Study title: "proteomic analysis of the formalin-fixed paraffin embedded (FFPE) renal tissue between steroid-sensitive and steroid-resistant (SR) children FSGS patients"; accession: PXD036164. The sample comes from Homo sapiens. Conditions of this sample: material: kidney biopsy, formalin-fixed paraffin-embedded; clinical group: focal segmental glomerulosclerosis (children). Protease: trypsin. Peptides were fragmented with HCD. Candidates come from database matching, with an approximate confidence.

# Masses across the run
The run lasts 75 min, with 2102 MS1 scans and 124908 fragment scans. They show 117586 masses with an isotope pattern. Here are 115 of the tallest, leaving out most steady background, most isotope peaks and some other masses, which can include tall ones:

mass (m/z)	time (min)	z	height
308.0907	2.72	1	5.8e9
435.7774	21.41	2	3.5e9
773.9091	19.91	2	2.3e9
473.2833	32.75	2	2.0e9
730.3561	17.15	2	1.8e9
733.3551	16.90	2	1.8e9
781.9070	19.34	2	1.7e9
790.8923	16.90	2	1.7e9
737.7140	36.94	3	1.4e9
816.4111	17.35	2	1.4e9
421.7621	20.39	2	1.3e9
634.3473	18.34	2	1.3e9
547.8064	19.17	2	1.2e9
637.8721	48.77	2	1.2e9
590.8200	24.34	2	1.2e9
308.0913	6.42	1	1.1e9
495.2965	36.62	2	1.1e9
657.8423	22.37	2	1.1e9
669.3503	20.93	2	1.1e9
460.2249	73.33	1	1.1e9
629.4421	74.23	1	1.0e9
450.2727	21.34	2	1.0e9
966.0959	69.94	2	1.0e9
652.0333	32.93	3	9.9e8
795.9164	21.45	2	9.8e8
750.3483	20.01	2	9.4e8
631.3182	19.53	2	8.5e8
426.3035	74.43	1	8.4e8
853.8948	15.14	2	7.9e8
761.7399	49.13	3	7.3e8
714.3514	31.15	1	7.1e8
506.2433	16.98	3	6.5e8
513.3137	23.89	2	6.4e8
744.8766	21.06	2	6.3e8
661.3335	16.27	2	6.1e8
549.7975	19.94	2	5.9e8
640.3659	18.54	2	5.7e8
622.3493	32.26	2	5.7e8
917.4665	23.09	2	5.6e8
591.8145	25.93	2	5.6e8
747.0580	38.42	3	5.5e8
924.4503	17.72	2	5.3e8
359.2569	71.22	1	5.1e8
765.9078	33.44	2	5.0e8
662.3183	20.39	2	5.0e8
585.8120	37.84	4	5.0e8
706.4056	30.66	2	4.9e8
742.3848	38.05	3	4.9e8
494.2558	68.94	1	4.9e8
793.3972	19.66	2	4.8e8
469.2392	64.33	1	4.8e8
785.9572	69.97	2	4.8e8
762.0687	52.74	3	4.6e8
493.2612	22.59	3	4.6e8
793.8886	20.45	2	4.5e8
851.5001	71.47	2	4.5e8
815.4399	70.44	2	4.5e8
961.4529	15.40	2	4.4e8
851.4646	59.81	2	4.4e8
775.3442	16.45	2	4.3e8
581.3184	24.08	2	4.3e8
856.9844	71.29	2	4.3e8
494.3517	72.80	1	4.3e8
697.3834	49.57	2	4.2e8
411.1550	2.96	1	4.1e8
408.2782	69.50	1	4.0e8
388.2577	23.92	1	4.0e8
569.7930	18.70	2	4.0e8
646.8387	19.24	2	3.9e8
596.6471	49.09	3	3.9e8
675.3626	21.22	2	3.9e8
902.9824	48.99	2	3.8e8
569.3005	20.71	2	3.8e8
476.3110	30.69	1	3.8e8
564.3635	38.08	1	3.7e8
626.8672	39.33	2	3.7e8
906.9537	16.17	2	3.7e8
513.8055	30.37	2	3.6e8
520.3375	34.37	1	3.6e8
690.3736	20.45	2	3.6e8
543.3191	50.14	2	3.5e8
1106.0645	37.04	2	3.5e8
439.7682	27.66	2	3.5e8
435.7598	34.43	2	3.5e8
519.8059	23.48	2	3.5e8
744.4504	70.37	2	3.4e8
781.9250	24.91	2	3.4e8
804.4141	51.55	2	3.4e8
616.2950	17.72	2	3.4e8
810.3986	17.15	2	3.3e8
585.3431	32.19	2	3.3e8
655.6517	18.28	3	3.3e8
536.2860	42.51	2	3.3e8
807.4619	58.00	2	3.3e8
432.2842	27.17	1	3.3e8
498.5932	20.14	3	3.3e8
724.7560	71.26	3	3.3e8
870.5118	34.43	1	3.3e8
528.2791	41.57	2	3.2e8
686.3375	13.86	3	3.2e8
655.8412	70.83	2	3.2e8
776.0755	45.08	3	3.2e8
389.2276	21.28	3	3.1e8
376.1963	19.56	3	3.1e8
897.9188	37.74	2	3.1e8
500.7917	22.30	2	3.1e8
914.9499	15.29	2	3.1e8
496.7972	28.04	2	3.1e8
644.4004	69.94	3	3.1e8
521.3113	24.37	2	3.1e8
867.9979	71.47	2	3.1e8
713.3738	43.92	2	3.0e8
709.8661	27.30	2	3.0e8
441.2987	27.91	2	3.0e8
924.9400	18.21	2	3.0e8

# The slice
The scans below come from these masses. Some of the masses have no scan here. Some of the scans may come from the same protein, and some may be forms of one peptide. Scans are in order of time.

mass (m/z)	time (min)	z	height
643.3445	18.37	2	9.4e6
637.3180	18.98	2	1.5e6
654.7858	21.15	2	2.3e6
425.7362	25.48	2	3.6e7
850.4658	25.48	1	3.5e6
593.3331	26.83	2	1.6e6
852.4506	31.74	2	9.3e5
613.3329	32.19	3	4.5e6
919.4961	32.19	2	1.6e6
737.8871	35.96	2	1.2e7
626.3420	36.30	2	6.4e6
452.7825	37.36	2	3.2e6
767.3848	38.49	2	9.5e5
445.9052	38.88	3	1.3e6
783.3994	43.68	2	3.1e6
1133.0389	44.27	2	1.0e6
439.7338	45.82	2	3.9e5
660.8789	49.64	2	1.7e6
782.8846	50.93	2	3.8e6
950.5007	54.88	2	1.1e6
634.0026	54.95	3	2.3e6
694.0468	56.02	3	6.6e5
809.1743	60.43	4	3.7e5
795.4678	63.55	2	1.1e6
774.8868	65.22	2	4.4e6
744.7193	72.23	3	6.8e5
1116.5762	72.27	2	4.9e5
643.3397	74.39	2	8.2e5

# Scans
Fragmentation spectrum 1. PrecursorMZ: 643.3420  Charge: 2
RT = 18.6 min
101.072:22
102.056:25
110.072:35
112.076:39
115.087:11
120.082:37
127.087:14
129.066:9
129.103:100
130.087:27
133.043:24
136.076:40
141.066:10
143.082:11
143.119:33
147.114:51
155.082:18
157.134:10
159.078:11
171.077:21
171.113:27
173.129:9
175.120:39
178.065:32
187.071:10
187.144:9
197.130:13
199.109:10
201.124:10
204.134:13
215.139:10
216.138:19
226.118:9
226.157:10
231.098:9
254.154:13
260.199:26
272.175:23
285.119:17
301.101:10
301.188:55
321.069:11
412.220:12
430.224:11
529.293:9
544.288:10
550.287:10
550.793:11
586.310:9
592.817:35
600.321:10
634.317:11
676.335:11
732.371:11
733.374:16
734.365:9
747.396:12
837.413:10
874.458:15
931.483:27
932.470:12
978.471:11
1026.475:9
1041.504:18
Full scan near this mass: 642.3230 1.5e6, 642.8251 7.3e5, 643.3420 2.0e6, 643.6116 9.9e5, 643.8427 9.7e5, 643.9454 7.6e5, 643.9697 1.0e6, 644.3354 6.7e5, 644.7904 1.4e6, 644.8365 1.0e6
Match: TPK[Formyl]GPSSVEDIK
How sure: fairly high
Protein: Nucleophosmin (NPM1, P06748)
Matched peaks: {"imm. E": 102.06, "y1-H2O": 129.10, "y1-NH3": 130.09, "y1": 147.11, "a2": 171.11, "b2": 199.11, "y2": 260.20, "b4": 412.22, "y10²⁺": 544.29, "y5-NH3": 586.31, "y11²⁺": 592.82, "y8": 874.46, "y9": 931.48, "b10": 1026.48}

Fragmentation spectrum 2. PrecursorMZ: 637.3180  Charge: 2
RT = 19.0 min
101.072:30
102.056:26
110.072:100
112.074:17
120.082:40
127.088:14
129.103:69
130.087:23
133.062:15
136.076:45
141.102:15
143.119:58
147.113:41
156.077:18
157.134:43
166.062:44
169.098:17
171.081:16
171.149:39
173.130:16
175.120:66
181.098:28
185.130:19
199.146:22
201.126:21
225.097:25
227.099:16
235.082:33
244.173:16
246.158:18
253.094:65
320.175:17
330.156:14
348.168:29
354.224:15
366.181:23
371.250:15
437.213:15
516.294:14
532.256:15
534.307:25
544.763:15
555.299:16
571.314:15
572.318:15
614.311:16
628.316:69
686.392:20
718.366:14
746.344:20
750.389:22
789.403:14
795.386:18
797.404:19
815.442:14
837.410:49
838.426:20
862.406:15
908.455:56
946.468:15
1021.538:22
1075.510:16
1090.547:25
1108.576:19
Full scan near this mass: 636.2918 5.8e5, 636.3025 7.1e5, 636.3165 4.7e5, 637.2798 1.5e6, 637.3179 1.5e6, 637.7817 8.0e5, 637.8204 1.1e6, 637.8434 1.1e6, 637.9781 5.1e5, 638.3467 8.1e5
Match: [Formyl]-HSLASSEYPVR
How sure: fairly high
Protein: Galactokinase (GALK1, P51570)
Matched peaks: {"imm. E": 102.06, "imm. H": 110.07, "imm. Y": 136.08, "internal LA-CO": 157.13, "b1": 166.06, "internal SL-CO": 173.13, "y1": 175.12, "internal LA": 185.13, "internal SL": 201.13, "a2": 225.10, "b2-H2O": 235.08, "b2": 253.09, "b3-H2O": 348.17, "b3": 366.18, "y3": 371.25, "b4": 437.21, "y4-H2O": 516.29, "y4": 534.31, "prec-H2O²⁺": 628.32, "y6": 750.39, "y7": 837.41, "y8": 908.46, "y9": 1021.54, "y10-H2O": 1090.55, "y10": 1108.58}

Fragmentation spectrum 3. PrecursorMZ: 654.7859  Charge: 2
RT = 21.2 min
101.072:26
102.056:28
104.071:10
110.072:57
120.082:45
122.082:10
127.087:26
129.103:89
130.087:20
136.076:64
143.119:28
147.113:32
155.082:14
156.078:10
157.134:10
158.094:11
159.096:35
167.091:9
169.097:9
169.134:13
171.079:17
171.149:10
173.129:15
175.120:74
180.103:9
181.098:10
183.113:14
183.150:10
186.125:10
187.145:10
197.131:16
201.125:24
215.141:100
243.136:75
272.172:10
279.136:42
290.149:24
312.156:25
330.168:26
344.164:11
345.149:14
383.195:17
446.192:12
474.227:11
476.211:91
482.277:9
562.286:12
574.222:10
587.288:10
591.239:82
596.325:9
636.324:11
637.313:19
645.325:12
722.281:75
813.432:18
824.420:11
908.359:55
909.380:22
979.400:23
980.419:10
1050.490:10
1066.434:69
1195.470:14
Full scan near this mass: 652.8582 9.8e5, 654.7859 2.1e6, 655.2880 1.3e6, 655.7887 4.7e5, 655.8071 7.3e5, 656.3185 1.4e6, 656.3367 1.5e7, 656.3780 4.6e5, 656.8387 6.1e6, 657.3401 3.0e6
Match: IESAWMN[Deamidated]GEDR
How sure: high
Protein: Low-density lipoprotein receptor-related protein 2 (LRP2, P98164)
Matched peaks: {"imm. E": 102.06, "y1-NH3": 158.09, "imm. W": 159.10, "y1": 175.12, "a2": 215.14, "b2": 243.14, "y2": 290.15, "b3-H2O": 312.16, "b3": 330.17, "b4-H2O": 383.20, "y4": 476.21, "y5-NH3": 574.22, "b5": 587.29, "y5": 591.24, "y6": 722.28, "y7": 908.36, "y8": 979.40, "y9": 1066.43, "y10": 1195.47}

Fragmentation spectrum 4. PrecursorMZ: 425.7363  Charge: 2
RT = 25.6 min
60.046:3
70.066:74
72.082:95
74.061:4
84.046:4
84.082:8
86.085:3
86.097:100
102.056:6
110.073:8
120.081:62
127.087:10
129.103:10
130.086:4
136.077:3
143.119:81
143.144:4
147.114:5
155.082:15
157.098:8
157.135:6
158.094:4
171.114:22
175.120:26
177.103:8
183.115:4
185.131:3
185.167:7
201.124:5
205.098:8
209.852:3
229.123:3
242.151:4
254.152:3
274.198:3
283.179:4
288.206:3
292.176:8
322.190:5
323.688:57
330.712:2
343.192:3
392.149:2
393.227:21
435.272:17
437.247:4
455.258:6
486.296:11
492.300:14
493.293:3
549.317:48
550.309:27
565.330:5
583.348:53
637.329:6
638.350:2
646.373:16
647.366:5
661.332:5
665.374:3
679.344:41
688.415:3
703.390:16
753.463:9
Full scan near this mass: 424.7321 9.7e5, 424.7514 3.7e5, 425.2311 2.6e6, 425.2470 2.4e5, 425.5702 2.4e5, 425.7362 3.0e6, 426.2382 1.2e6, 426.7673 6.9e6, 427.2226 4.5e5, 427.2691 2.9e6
Match: FGPGVAFR
How sure: high
Protein: Keratin, type I cytoskeletal 19 (KRT19, P08727) (or a close relative)
Matched peaks: {"imm. P": 70.07, "imm. V": 72.08, "imm. F": 120.08, "internal GP-CO": 127.09, "internal GV-CO": 129.10, "internal VA-CO": 143.12, "internal GP": 155.08, "internal GV": 157.10, "y1-NH3": 158.09, "internal VA": 171.11, "y1": 175.12, "a2": 177.10, "b2": 205.10, "internal PGV": 254.15, "y2": 322.19, "y6²⁺": 323.69, "y3": 393.23, "y4": 492.30, "y5": 549.32, "y6": 646.37, "y7": 703.39}

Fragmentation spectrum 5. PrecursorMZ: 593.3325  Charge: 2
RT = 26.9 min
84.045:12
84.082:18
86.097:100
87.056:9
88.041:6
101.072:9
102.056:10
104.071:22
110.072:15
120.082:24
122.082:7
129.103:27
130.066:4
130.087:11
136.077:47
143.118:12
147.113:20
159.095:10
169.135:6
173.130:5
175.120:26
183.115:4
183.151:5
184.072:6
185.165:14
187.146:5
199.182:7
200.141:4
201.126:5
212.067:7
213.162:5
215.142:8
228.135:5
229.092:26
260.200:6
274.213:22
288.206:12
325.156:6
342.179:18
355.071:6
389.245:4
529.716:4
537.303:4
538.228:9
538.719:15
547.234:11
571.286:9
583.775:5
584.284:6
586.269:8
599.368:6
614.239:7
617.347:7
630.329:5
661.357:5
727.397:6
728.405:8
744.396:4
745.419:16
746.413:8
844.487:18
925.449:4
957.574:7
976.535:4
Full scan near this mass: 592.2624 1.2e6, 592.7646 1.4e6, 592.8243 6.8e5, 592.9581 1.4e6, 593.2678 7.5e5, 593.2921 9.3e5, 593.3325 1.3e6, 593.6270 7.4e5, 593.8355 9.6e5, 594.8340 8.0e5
Match: no reliable match

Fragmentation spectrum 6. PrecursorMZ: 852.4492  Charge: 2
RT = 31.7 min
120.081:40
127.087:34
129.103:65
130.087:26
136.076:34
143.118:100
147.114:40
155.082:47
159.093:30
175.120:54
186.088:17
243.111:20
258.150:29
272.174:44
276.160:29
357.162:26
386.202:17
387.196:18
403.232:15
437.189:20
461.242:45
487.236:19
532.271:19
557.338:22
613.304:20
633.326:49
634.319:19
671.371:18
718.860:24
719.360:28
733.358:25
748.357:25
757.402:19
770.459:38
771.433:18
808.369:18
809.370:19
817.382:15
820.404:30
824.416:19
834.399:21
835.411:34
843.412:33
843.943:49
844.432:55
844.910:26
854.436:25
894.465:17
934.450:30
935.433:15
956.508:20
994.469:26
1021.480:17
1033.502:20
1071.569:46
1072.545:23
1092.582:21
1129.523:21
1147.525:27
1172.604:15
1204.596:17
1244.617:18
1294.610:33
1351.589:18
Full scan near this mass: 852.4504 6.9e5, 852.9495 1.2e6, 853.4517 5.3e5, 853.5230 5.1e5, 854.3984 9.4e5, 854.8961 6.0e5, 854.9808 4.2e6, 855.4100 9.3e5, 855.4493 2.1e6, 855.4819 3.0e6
Match: GPIK[Methyl]FNVWDTAGQEK
How sure: fairly high
Protein: GTP-binding nuclear protein Ran (RAN, P62826)
Matched peaks: {"imm. F": 120.08, "a2": 127.09, "y1-H2O": 129.10, "y1-NH3": 130.09, "y1": 147.11, "b2": 155.08, "imm. W": 159.09, "y2-H2O": 258.15, "y2": 276.16, "y3-H2O": 386.20, "y3-NH3": 387.20, "y4": 461.24, "y5": 532.27, "b5": 557.34, "y6": 633.33, "y12²⁺": 718.86, "y12²⁺ iso1": 719.36, "y7": 748.36, "b7": 770.46, "prec-NH3²⁺": 843.94, "y8": 934.45, "y9": 1033.50, "b9": 1071.57, "y10-H2O": 1129.52, "y10": 1147.53, "b10": 1172.60, "y11": 1294.61}

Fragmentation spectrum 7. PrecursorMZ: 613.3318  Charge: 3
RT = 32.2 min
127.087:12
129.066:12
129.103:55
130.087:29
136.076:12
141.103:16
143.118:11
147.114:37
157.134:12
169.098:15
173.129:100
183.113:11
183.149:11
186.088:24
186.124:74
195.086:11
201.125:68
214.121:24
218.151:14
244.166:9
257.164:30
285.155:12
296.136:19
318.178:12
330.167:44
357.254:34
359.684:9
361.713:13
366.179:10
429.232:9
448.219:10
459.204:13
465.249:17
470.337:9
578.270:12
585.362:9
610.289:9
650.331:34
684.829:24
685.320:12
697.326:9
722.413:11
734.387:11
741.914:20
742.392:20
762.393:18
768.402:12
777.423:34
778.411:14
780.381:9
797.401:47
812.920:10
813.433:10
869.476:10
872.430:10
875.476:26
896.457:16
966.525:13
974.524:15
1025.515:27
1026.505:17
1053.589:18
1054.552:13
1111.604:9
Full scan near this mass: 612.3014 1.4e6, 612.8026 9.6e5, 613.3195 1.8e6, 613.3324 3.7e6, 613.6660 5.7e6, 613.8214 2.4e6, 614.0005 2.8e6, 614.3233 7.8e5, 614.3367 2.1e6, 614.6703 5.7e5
Match: NVTGHYISPFHDIPLK
How sure: high
Protein: Inorganic pyrophosphatase 2, mitochondrial (PPA2, Q9H2U2)
Matched peaks: {"y1-H2O": 129.10, "y1-NH3": 130.09, "imm. Y": 136.08, "y1": 147.11, "a2": 186.12, "b2": 214.12, "internal TGH": 296.14, "y3": 357.25, "y6²⁺": 361.71, "internal HDI": 366.18, "internal TGHY": 459.20, "y4": 470.34, "y5": 585.36, "b12²⁺": 684.83, "y6": 722.41, "y13²⁺": 762.39, "y14²⁺": 812.92, "y7": 869.48, "b8": 872.43, "y8": 966.53, "y9": 1053.59}
Probable second peptide in the scan: SIEVFGQFNGK [z=2] - b2 201.13, y3 318.18, b3 330.17, b4 429.23, y4 465.25, y6 650.33, y7 797.40, y9 1025.52

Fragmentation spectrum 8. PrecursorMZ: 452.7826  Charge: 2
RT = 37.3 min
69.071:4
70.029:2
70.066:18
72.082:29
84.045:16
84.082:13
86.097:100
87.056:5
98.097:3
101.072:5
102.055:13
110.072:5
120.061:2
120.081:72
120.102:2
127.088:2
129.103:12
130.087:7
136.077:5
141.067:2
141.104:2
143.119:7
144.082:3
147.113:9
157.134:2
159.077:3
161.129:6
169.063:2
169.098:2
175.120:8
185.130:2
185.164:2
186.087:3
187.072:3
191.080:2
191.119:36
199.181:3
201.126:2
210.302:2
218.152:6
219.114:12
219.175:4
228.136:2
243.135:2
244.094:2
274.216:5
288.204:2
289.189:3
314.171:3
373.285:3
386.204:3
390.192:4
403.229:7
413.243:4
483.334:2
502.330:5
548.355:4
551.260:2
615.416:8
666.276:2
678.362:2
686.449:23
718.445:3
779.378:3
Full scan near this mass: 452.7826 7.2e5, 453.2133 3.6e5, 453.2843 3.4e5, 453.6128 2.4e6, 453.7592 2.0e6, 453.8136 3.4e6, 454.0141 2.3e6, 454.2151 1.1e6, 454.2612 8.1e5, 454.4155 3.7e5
Match: not identified

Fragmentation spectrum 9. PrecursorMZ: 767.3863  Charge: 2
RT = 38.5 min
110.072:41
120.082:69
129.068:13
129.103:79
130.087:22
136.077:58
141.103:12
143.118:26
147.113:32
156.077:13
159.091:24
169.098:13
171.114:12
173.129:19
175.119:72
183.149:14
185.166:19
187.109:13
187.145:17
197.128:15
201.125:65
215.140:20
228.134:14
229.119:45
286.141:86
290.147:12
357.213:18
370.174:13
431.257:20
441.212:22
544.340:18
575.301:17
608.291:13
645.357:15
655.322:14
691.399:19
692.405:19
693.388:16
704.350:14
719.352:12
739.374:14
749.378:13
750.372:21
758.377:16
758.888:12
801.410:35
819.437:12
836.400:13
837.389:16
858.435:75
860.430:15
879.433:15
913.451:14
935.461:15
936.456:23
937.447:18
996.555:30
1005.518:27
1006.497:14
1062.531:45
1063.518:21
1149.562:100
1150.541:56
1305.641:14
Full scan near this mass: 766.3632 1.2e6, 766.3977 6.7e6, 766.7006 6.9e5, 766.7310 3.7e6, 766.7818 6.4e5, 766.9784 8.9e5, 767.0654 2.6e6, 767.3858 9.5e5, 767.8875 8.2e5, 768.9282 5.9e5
Match: DIGVSGFGPETAIDR
How sure: high
Protein: Low-density lipoprotein receptor-related protein 2 (LRP2, P98164)
Matched peaks: {"imm. F": 120.08, "internal IG-CO": 143.12, "internal VS-H2O": 169.10, "internal IG": 171.11, "y1": 175.12, "internal VS": 187.11, "a2": 201.13, "b2": 229.12, "b3": 286.14, "y2": 290.15, "internal IGVS": 357.21, "y6": 704.35, "prec-H2O²⁺": 758.38, "y7": 801.41, "y8": 858.44, "y9": 1005.52, "y10": 1062.53, "y11": 1149.56, "y13": 1305.64}

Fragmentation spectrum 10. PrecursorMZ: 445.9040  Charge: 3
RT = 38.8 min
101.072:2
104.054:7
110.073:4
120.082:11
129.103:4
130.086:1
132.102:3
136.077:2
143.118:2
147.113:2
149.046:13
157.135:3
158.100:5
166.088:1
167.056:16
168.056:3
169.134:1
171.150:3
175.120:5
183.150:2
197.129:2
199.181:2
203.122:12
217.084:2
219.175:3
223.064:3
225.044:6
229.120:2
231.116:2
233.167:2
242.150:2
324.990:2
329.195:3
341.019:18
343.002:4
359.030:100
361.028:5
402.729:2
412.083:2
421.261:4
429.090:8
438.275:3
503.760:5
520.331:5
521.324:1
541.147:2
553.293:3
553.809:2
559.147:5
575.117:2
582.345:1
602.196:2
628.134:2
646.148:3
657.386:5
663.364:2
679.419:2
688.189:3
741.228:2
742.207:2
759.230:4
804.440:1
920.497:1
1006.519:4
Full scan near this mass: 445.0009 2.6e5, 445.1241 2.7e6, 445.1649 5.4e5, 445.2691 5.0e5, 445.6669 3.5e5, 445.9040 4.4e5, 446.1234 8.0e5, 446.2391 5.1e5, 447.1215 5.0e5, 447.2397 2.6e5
Match: MVVSDFHVFVR
How sure: high
Protein: Monoglyceride lipase (MGLL, Q99685)
Matched peaks: {"imm. M": 104.05, "imm. H": 110.07, "imm. F": 120.08, "y1": 175.12, "a2": 203.12, "b2": 231.12, "y5²⁺": 329.20, "y6²⁺": 402.73, "y3": 421.26, "y8²⁺": 503.76, "y4": 520.33, "y9²⁺": 553.29, "y5": 657.39, "y6": 804.44, "y8": 1006.52}

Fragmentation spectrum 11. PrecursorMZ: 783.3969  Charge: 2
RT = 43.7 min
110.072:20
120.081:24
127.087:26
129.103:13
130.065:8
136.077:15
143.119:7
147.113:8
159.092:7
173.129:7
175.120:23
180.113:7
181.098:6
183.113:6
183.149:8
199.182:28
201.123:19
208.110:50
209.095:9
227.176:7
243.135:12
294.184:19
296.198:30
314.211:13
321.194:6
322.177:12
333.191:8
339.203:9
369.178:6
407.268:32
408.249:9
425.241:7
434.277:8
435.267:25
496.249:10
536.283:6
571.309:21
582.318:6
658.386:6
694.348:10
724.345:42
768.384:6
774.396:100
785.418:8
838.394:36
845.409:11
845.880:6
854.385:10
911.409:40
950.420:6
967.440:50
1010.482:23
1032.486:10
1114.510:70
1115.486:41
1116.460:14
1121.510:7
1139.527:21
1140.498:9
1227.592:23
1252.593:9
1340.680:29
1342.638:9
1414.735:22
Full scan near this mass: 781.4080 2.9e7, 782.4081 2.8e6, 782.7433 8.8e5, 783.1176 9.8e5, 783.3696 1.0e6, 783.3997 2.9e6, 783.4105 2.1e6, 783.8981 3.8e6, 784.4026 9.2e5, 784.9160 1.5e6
Match: QPIIFENPMYSAR
How sure: high
Protein: Low-density lipoprotein receptor-related protein 2 (LRP2, P98164)
Matched peaks: {"imm. F": 120.08, "imm. Y": 136.08, "y1": 175.12, "internal II-CO": 199.18, "b2-H2O": 208.11, "b2-NH3": 209.10, "internal II": 227.18, "b3-H2O": 321.19, "b3-NH3": 322.18, "y3": 333.19, "b3": 339.20, "b4-H2O": 434.28, "b4-NH3": 435.27, "y4": 496.25, "y6": 724.35, "prec-H2O²⁺": 774.40, "y7": 838.39, "y8-NH3": 950.42, "y8": 967.44, "y9": 1114.51, "y10": 1227.59, "y11": 1340.68}

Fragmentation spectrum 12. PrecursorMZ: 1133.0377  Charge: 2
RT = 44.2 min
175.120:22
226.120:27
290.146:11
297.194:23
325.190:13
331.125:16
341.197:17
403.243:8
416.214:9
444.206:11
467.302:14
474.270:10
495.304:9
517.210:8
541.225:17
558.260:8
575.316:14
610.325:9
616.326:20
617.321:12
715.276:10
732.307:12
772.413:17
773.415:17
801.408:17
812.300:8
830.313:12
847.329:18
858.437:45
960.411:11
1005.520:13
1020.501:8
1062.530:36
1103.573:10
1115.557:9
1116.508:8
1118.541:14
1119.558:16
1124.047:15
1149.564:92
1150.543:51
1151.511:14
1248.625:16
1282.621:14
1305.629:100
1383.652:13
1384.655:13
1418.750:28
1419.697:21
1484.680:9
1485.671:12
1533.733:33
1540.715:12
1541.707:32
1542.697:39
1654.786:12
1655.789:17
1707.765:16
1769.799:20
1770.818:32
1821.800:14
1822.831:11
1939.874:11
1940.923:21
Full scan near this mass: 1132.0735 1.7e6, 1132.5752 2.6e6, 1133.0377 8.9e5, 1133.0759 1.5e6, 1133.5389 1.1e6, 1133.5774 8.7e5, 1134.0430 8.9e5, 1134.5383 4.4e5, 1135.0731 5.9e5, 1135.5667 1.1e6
Match: not identified

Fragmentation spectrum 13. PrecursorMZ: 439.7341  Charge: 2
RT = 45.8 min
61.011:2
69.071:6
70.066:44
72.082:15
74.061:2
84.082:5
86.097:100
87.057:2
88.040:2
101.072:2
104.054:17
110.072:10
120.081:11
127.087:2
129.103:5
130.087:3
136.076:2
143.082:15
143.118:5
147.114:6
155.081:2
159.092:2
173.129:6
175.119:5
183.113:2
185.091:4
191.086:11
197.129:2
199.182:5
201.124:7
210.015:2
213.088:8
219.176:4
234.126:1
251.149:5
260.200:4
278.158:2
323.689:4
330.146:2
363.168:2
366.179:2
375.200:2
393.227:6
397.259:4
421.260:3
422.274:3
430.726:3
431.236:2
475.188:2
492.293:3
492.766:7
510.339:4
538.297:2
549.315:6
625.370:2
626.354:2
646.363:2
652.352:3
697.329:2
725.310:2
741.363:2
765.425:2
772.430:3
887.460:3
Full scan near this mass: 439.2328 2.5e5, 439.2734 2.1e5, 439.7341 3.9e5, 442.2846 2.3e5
Relative to scan 4, the neutral mass is about 28.00 Da heavier. Shared peaks include that scan's y1, y3, y4, y5, y6 and y6²⁺.
Match: [Formyl]-FGPGVAFR
How sure: medium
Protein: Keratin, type I cytoskeletal 19 (KRT19, P08727) (or a close relative), if the peptide is right
Matched peaks: {"imm. P": 70.07, "imm. V": 72.08, "imm. F": 120.08, "y1": 175.12, "y6²⁺": 323.69, "b3": 330.15, "internal GVAF": 375.20, "y3": 393.23, "prec-H2O²⁺": 430.73, "y4": 492.29, "y5": 549.32, "y6": 646.36}

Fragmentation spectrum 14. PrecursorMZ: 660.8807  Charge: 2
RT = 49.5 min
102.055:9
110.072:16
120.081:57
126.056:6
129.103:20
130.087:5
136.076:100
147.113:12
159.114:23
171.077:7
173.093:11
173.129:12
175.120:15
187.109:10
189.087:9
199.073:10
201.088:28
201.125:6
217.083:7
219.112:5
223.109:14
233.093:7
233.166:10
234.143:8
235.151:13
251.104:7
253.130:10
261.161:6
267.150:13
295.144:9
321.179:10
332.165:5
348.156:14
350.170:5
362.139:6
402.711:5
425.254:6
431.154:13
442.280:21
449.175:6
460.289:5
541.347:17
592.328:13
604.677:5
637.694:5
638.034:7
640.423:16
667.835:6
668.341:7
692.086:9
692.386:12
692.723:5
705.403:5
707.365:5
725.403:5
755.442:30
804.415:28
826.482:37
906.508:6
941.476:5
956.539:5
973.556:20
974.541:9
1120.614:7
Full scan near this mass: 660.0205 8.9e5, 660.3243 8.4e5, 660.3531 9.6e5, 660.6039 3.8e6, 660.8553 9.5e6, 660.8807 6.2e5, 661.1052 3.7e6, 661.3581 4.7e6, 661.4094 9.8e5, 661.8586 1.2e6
Match: TVLELQYVLDK
How sure: low
Protein: Caprin-1 (CAPRIN1, Q14444), if the peptide is right
Matched peaks: {"imm. E": 102.06, "y1-H2O": 129.10, "y1-NH3": 130.09, "imm. Y": 136.08, "y1": 147.11, "a2": 173.13, "b2": 201.13, "y9": 1120.61}

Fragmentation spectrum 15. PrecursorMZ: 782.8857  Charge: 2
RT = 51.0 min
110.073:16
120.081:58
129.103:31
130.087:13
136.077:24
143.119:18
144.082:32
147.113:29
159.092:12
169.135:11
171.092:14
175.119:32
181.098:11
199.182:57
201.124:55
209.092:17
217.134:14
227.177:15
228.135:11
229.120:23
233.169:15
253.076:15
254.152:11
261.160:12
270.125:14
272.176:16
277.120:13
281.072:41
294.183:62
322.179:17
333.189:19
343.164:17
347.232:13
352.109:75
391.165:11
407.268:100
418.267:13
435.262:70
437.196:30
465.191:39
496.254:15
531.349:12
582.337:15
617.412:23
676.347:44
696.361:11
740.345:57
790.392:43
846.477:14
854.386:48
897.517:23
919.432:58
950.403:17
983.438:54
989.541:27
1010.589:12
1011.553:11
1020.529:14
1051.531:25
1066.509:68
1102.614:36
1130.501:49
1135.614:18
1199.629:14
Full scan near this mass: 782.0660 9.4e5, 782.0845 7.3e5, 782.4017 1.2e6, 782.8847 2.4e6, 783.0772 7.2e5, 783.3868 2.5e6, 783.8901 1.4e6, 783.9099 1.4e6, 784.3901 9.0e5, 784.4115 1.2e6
Compared with scan 11, this peptide measures about 1.02 Da lighter. Recurring here: scan 11's y1, y3 and y4.
Match: [Gln->pyro-Glu]-QPIIFENPM[Oxidation]YSAR
How sure: high
Protein: Low-density lipoprotein receptor-related protein 2 (LRP2, P98164)
Matched peaks: {"imm. F": 120.08, "imm. Y": 136.08, "y1": 175.12, "a2": 181.10, "b2": 209.09, "a3": 294.18, "b3": 322.18, "y3": 333.19, "internal FEN": 391.17, "a4": 407.27, "b4": 435.26, "y4": 496.25, "b5": 582.34, "y6-CH4SO": 676.35, "y6": 740.35, "y7-CH4SO": 790.39, "y7": 854.39, "y8-CH4SO": 919.43, "y8": 983.44, "y9": 1130.50}

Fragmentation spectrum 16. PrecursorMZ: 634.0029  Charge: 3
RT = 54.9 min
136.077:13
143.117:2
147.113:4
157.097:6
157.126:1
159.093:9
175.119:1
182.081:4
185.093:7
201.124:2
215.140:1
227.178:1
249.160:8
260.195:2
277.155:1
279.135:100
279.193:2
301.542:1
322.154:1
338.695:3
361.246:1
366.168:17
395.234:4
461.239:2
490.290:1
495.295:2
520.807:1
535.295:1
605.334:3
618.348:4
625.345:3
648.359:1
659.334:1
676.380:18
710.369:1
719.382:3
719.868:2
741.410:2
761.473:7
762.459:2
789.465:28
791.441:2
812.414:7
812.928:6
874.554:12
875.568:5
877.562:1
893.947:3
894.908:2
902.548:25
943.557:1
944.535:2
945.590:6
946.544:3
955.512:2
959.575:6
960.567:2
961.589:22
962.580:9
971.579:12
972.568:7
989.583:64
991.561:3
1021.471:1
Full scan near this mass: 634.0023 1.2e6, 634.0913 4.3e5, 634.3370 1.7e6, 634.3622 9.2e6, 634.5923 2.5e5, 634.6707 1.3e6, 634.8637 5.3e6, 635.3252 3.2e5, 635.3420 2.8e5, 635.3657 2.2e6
Match: IYWSDFK[Methyl]EDVIETIK
How sure: very low
Alternative assignments: IYWSDFKE[Methyl]DVIETIK - very low; IYWSDFKED[Methyl]VIETIK - very low
Same sequence; the site is what is uncertain.
Protein: Low-density lipoprotein receptor-related protein 2 (LRP2, P98164), if the peptide is right
Matched peaks (first sequence): {"imm. Y": 136.08, "y1": 147.11, "imm. W": 159.09, "a2": 249.16, "y2": 260.20, "b2": 277.16, "y3": 361.25, "y4": 490.29, "y10²⁺": 618.35, "y12-H2O²⁺": 710.37, "y12²⁺": 719.38, "y13²⁺": 812.41, "y14²⁺": 893.95}

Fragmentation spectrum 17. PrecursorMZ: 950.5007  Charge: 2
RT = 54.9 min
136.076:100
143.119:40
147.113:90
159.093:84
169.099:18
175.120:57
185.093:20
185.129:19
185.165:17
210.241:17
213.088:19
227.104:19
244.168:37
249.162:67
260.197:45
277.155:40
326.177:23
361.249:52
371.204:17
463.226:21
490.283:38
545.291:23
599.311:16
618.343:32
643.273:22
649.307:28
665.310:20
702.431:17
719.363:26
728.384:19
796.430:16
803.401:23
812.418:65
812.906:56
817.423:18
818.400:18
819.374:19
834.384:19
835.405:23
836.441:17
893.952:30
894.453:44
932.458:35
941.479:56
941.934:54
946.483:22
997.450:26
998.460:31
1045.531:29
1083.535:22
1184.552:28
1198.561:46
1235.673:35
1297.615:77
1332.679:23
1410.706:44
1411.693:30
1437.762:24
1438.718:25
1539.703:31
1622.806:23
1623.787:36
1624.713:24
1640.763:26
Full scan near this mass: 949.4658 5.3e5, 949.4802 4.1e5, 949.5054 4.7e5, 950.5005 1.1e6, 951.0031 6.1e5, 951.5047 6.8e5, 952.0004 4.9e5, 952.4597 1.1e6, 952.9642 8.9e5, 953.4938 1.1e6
Match: IYWSDFK[Methyl]EDVIETIK
How sure: low
Alternative assignments: IYWSDFKE[Methyl]DVIETIK - very low; IYWSDFKED[Methyl]VIETIK - very low
Same sequence; the site is what is uncertain.
Protein: Low-density lipoprotein receptor-related protein 2 (LRP2, P98164)
Matched peaks (first sequence): {"imm. Y": 136.08, "y1": 147.11, "imm. W": 159.09, "a2": 249.16, "y2": 260.20, "b2": 277.16, "y3": 361.25, "b3": 463.23, "y4": 490.28, "y10²⁺": 618.34, "b10²⁺": 649.31, "y6": 702.43, "y13-H2O²⁺": 803.40, "y13²⁺": 812.42, "y14²⁺": 893.95, "y14²⁺ iso1": 894.45, "prec-H2O²⁺": 941.48, "b8": 1083.54, "b9": 1198.56, "y10": 1235.67, "b10": 1297.62, "y11-H2O": 1332.68, "b11": 1410.71, "y12": 1437.76, "b13-H2O": 1622.81, "b13-NH3": 1623.79, "b13": 1640.76}

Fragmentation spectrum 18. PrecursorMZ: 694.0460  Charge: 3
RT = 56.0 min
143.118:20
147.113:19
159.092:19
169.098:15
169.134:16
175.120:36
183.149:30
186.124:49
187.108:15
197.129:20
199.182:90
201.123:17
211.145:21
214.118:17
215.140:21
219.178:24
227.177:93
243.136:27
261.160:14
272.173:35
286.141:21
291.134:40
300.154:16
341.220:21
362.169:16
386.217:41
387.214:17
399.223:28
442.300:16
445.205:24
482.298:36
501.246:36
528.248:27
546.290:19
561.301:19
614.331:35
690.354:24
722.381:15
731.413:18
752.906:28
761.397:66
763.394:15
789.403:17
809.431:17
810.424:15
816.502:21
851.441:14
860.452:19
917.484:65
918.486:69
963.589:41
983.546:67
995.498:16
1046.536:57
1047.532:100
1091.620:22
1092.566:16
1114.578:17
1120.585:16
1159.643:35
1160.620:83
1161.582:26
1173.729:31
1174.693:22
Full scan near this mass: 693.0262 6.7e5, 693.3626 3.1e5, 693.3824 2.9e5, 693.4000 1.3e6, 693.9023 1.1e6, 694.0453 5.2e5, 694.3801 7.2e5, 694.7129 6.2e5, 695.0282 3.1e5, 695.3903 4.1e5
Match: [Formyl]-YVATLGVEVHPLVFHTNR
How sure: low
Protein: GTP-binding nuclear protein Ran (RAN, P62826), if the peptide is right
Matched peaks: {"y1": 175.12, "b2": 291.13, "b3": 362.17, "y6²⁺": 387.21, "b4-H2O": 445.21, "y13²⁺": 752.91, "y14²⁺": 809.43, "y15-NH3²⁺": 851.44, "y8": 983.55, "y9": 1120.59}

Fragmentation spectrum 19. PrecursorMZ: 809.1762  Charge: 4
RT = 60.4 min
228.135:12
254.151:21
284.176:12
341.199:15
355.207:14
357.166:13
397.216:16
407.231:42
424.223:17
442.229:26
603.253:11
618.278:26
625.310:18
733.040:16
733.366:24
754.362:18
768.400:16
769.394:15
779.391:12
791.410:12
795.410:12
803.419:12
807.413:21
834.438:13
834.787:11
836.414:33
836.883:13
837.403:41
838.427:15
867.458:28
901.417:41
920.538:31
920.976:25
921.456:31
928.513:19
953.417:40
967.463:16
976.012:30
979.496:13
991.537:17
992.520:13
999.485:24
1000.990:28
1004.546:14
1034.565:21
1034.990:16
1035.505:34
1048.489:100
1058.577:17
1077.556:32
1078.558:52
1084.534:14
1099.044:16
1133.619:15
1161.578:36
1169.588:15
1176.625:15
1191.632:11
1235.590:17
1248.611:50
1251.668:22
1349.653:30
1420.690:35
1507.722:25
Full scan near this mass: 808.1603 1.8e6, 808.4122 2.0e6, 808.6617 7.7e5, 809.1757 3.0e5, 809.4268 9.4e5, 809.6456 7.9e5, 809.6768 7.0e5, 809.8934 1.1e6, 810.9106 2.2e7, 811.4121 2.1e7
Match: LDYNNIPTVVFSHPPIGTVGLTEDEAIH[Carbamidomethyl]K
How sure: very low
Alternative assignments: LDYNNIPTVVFSHPPIGTVGLTEDE[Carbamidomethyl]AIHK - very low; LDYNNIPTVVFSHPPIGTVGLTED[Carbamidomethyl]EAIHK - very low
Same sequence; the site is what is uncertain.
Protein: Glutathione reductase, mitochondrial (GSR, P00390), if the peptide is right
Matched peaks (first sequence): {"y2": 341.20, "b5-NH3": 603.25, "y21³⁺": 768.40, "y6": 769.39, "y23³⁺": 834.44, "y16²⁺": 867.46, "y18²⁺": 979.50, "y8": 999.49, "prec³⁺": 1078.56, "y10": 1169.59}

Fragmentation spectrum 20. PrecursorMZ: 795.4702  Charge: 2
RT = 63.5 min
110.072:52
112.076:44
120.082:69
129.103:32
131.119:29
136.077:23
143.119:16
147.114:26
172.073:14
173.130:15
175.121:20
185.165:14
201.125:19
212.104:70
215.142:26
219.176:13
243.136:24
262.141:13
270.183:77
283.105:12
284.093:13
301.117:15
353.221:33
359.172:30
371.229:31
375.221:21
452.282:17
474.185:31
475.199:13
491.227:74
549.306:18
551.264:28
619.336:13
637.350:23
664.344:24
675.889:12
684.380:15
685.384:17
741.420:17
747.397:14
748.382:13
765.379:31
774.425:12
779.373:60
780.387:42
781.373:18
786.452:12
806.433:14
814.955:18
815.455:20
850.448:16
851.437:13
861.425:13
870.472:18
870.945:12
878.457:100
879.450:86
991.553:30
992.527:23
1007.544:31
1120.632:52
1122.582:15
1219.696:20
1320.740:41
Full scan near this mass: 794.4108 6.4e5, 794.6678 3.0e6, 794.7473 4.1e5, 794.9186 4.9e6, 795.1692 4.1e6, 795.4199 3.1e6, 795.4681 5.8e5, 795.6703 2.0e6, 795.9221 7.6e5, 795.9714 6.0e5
Match: LK[Formyl]TVLELQYVLDK
How sure: fairly high
Protein: Caprin-1 (CAPRIN1, Q14444)
Matched peaks: {"y1-H2O": 129.10, "imm. Y": 136.08, "y1": 147.11, "y2": 262.14, "b2": 270.18, "b3-H2O": 353.22, "b3": 371.23, "y3": 375.22, "b4-H2O": 452.28, "y5-H2O": 619.34, "y5": 637.35, "y6-H2O": 747.40, "y6-NH3": 748.38, "prec-H2O²⁺": 786.45, "y8": 1007.54, "y9": 1120.63, "y10": 1219.70, "y11": 1320.74}

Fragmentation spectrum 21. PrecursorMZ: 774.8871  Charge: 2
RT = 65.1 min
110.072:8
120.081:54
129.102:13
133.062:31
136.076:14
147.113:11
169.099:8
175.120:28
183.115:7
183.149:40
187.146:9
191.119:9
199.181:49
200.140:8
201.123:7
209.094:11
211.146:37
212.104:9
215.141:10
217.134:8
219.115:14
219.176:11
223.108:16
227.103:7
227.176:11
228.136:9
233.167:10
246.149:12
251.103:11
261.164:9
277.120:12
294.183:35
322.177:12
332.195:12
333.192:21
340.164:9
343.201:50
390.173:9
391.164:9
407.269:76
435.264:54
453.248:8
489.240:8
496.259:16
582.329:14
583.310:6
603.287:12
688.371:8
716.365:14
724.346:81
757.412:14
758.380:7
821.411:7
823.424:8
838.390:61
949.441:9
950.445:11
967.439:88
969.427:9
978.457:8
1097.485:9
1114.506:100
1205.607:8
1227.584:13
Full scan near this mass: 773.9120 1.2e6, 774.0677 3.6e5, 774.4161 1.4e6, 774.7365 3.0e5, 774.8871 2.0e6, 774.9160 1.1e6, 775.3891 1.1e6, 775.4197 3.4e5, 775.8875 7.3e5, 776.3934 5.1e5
Against scan 15, this peptide measures about 16.00 Da lighter. Recurring here: scan 15's b2, b3, b4, b5, y1, y3 and y4. Shifted by that mass: that scan's y6 to 724.35, y7 to 838.39, y8 to 967.44, y9 to 1114.51.
Match: [Gln->pyro-Glu]-QPIIFENPMYSAR
How sure: high
Protein: Low-density lipoprotein receptor-related protein 2 (LRP2, P98164)
Matched peaks: {"imm. F": 120.08, "imm. Y": 136.08, "y1": 175.12, "internal PI-CO": 183.15, "internal II-CO": 199.18, "b2": 209.09, "internal PI": 211.15, "internal NP": 212.10, "internal YS-CO": 223.11, "internal II": 227.18, "internal IF-CO": 233.17, "internal YS": 251.10, "internal IF": 261.16, "internal FE": 277.12, "a3": 294.18, "b3": 322.18, "y3": 333.19, "internal FEN": 391.16, "a4": 407.27, "b4": 435.26, "y4": 496.26, "b5": 582.33, "y6": 724.35, "y7": 838.39, "y8-H2O": 949.44, "y8": 967.44, "y9-NH3": 1097.49, "y9": 1114.51, "y10": 1227.58}

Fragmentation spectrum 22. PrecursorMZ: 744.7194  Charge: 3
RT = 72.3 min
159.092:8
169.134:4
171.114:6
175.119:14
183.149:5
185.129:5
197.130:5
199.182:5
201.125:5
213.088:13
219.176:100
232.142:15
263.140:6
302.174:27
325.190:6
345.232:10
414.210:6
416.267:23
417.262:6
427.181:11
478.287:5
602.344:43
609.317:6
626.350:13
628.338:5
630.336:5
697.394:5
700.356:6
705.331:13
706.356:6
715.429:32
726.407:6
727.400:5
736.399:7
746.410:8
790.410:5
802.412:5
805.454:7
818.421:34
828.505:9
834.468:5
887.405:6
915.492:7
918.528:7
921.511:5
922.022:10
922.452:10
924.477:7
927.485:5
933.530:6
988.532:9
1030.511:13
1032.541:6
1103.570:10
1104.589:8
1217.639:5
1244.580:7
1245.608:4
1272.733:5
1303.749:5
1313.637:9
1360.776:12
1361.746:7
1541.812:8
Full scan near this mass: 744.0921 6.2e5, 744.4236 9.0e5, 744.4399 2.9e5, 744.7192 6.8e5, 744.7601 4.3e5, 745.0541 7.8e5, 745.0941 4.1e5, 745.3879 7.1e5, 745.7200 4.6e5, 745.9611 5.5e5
Match: LPVM[Oxidation]TM[Oxidation]IPDVDC[Carbamidomethyl]LLWAIGR
How sure: high
Protein: Glutathione reductase, mitochondrial (GSR, P00390)
Matched peaks: {"imm. W": 159.09, "y1": 175.12, "a2": 183.15, "y2": 232.14, "y4": 416.27, "internal PDVD": 427.18, "y5": 602.34, "b6": 705.33, "y6": 715.43, "b7": 818.42, "y7": 828.51, "y8": 988.53, "b9": 1030.51, "y9": 1103.57, "b11": 1244.58}

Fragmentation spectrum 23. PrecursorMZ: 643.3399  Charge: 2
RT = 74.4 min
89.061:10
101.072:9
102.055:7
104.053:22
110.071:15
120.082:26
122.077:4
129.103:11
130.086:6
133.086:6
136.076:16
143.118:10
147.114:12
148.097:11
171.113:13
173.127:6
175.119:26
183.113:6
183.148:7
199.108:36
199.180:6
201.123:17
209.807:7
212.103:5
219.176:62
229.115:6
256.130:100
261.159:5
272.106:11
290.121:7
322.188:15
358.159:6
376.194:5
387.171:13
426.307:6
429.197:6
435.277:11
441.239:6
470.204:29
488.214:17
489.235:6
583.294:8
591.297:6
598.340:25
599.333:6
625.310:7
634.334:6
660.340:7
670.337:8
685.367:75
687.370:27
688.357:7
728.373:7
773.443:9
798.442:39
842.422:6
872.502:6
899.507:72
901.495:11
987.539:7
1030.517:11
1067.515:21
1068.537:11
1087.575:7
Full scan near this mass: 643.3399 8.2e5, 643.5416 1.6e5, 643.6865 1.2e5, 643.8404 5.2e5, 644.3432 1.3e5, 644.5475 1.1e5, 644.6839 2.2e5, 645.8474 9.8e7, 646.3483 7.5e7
Match: [Formyl]-GLGMTLSYLFR
How sure: fairly high
Protein: NADH dehydrogenase [ubiquinone] iron-sulfur protein 8, mitochondrial (NDUFS8, O00217)
Matched peaks: {"imm. M": 104.05, "imm. F": 120.08, "imm. Y": 136.08, "a2": 171.11, "internal LS-CO": 173.13, "y1": 175.12, "internal LS-H2O": 183.11, "b2": 199.11, "internal LS": 201.12, "b3": 256.13, "internal LF": 261.16, "y2": 322.19, "b4": 387.17, "y3": 435.28, "b5-H2O": 470.20, "b5": 488.21, "b6-H2O": 583.29, "y4": 598.34, "prec-H2O²⁺": 634.33, "y5": 685.37, "y6": 798.44, "y7": 899.51, "y9": 1087.58}

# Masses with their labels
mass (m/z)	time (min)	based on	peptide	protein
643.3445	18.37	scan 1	TPK[Formyl]GPSSVEDIK	NPM1
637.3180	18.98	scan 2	[Formyl]-HSLASSEYPVR	GALK1
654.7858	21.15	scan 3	IESAWMN[Deamidated]GEDR	LRP2
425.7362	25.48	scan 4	FGPGVAFR	KRT19 (or a close relative)
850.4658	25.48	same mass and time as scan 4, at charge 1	FGPGVAFR	KRT19 (or a close relative)
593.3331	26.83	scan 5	unknown	-
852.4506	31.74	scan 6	GPIK[Methyl]FNVWDTAGQEK	RAN
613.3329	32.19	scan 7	NVTGHYISPFHDIPLK	PPA2
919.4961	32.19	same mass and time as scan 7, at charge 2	NVTGHYISPFHDIPLK	PPA2
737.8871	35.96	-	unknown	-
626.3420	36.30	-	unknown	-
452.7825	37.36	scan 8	unknown	-
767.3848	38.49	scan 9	DIGVSGFGPETAIDR	LRP2
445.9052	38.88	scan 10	MVVSDFHVFVR	MGLL
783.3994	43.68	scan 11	QPIIFENPMYSAR	LRP2
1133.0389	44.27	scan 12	unknown	-
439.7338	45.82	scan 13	[Formyl]-FGPGVAFR (uncertain)	KRT19 (or a close relative), if the peptide is right
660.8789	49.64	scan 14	TVLELQYVLDK (uncertain)	CAPRIN1, if the peptide is right
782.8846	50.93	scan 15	[Gln->pyro-Glu]-QPIIFENPM[Oxidation]YSAR	LRP2
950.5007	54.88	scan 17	IYWSDFK[Methyl]EDVIETIK (site uncertain)	LRP2
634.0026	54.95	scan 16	IYWSDFK[Methyl]EDVIETIK (only a guess)	LRP2, if the peptide is right
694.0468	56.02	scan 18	[Formyl]-YVATLGVEVHPLVFHTNR (only a guess)	RAN, if the peptide is right
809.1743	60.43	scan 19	LDYNNIPTVVFSHPPIGTVGLTEDEAIH[Carbamidomethyl]K (only a guess)	GSR, if the peptide is right
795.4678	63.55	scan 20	LK[Formyl]TVLELQYVLDK	CAPRIN1
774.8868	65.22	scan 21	[Gln->pyro-Glu]-QPIIFENPMYSAR	LRP2
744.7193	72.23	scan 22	LPVM[Oxidation]TM[Oxidation]IPDVDC[Carbamidomethyl]LLWAIGR	GSR
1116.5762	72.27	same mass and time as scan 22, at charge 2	LPVM[Oxidation]TM[Oxidation]IPDVDC[Carbamidomethyl]LLWAIGR	GSR
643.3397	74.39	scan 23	[Formyl]-GLGMTLSYLFR	NDUFS8

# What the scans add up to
- Scans 3, 9, 11, 15, 17 and 21: 4 peptides of Low-density lipoprotein receptor-related protein 2 (LRP2, P98164). These scans cover residues 4210-4220, 4244-4258, 4488-4502 and 4517-4529 of its 4655 residues. Scan 16 may belong here too.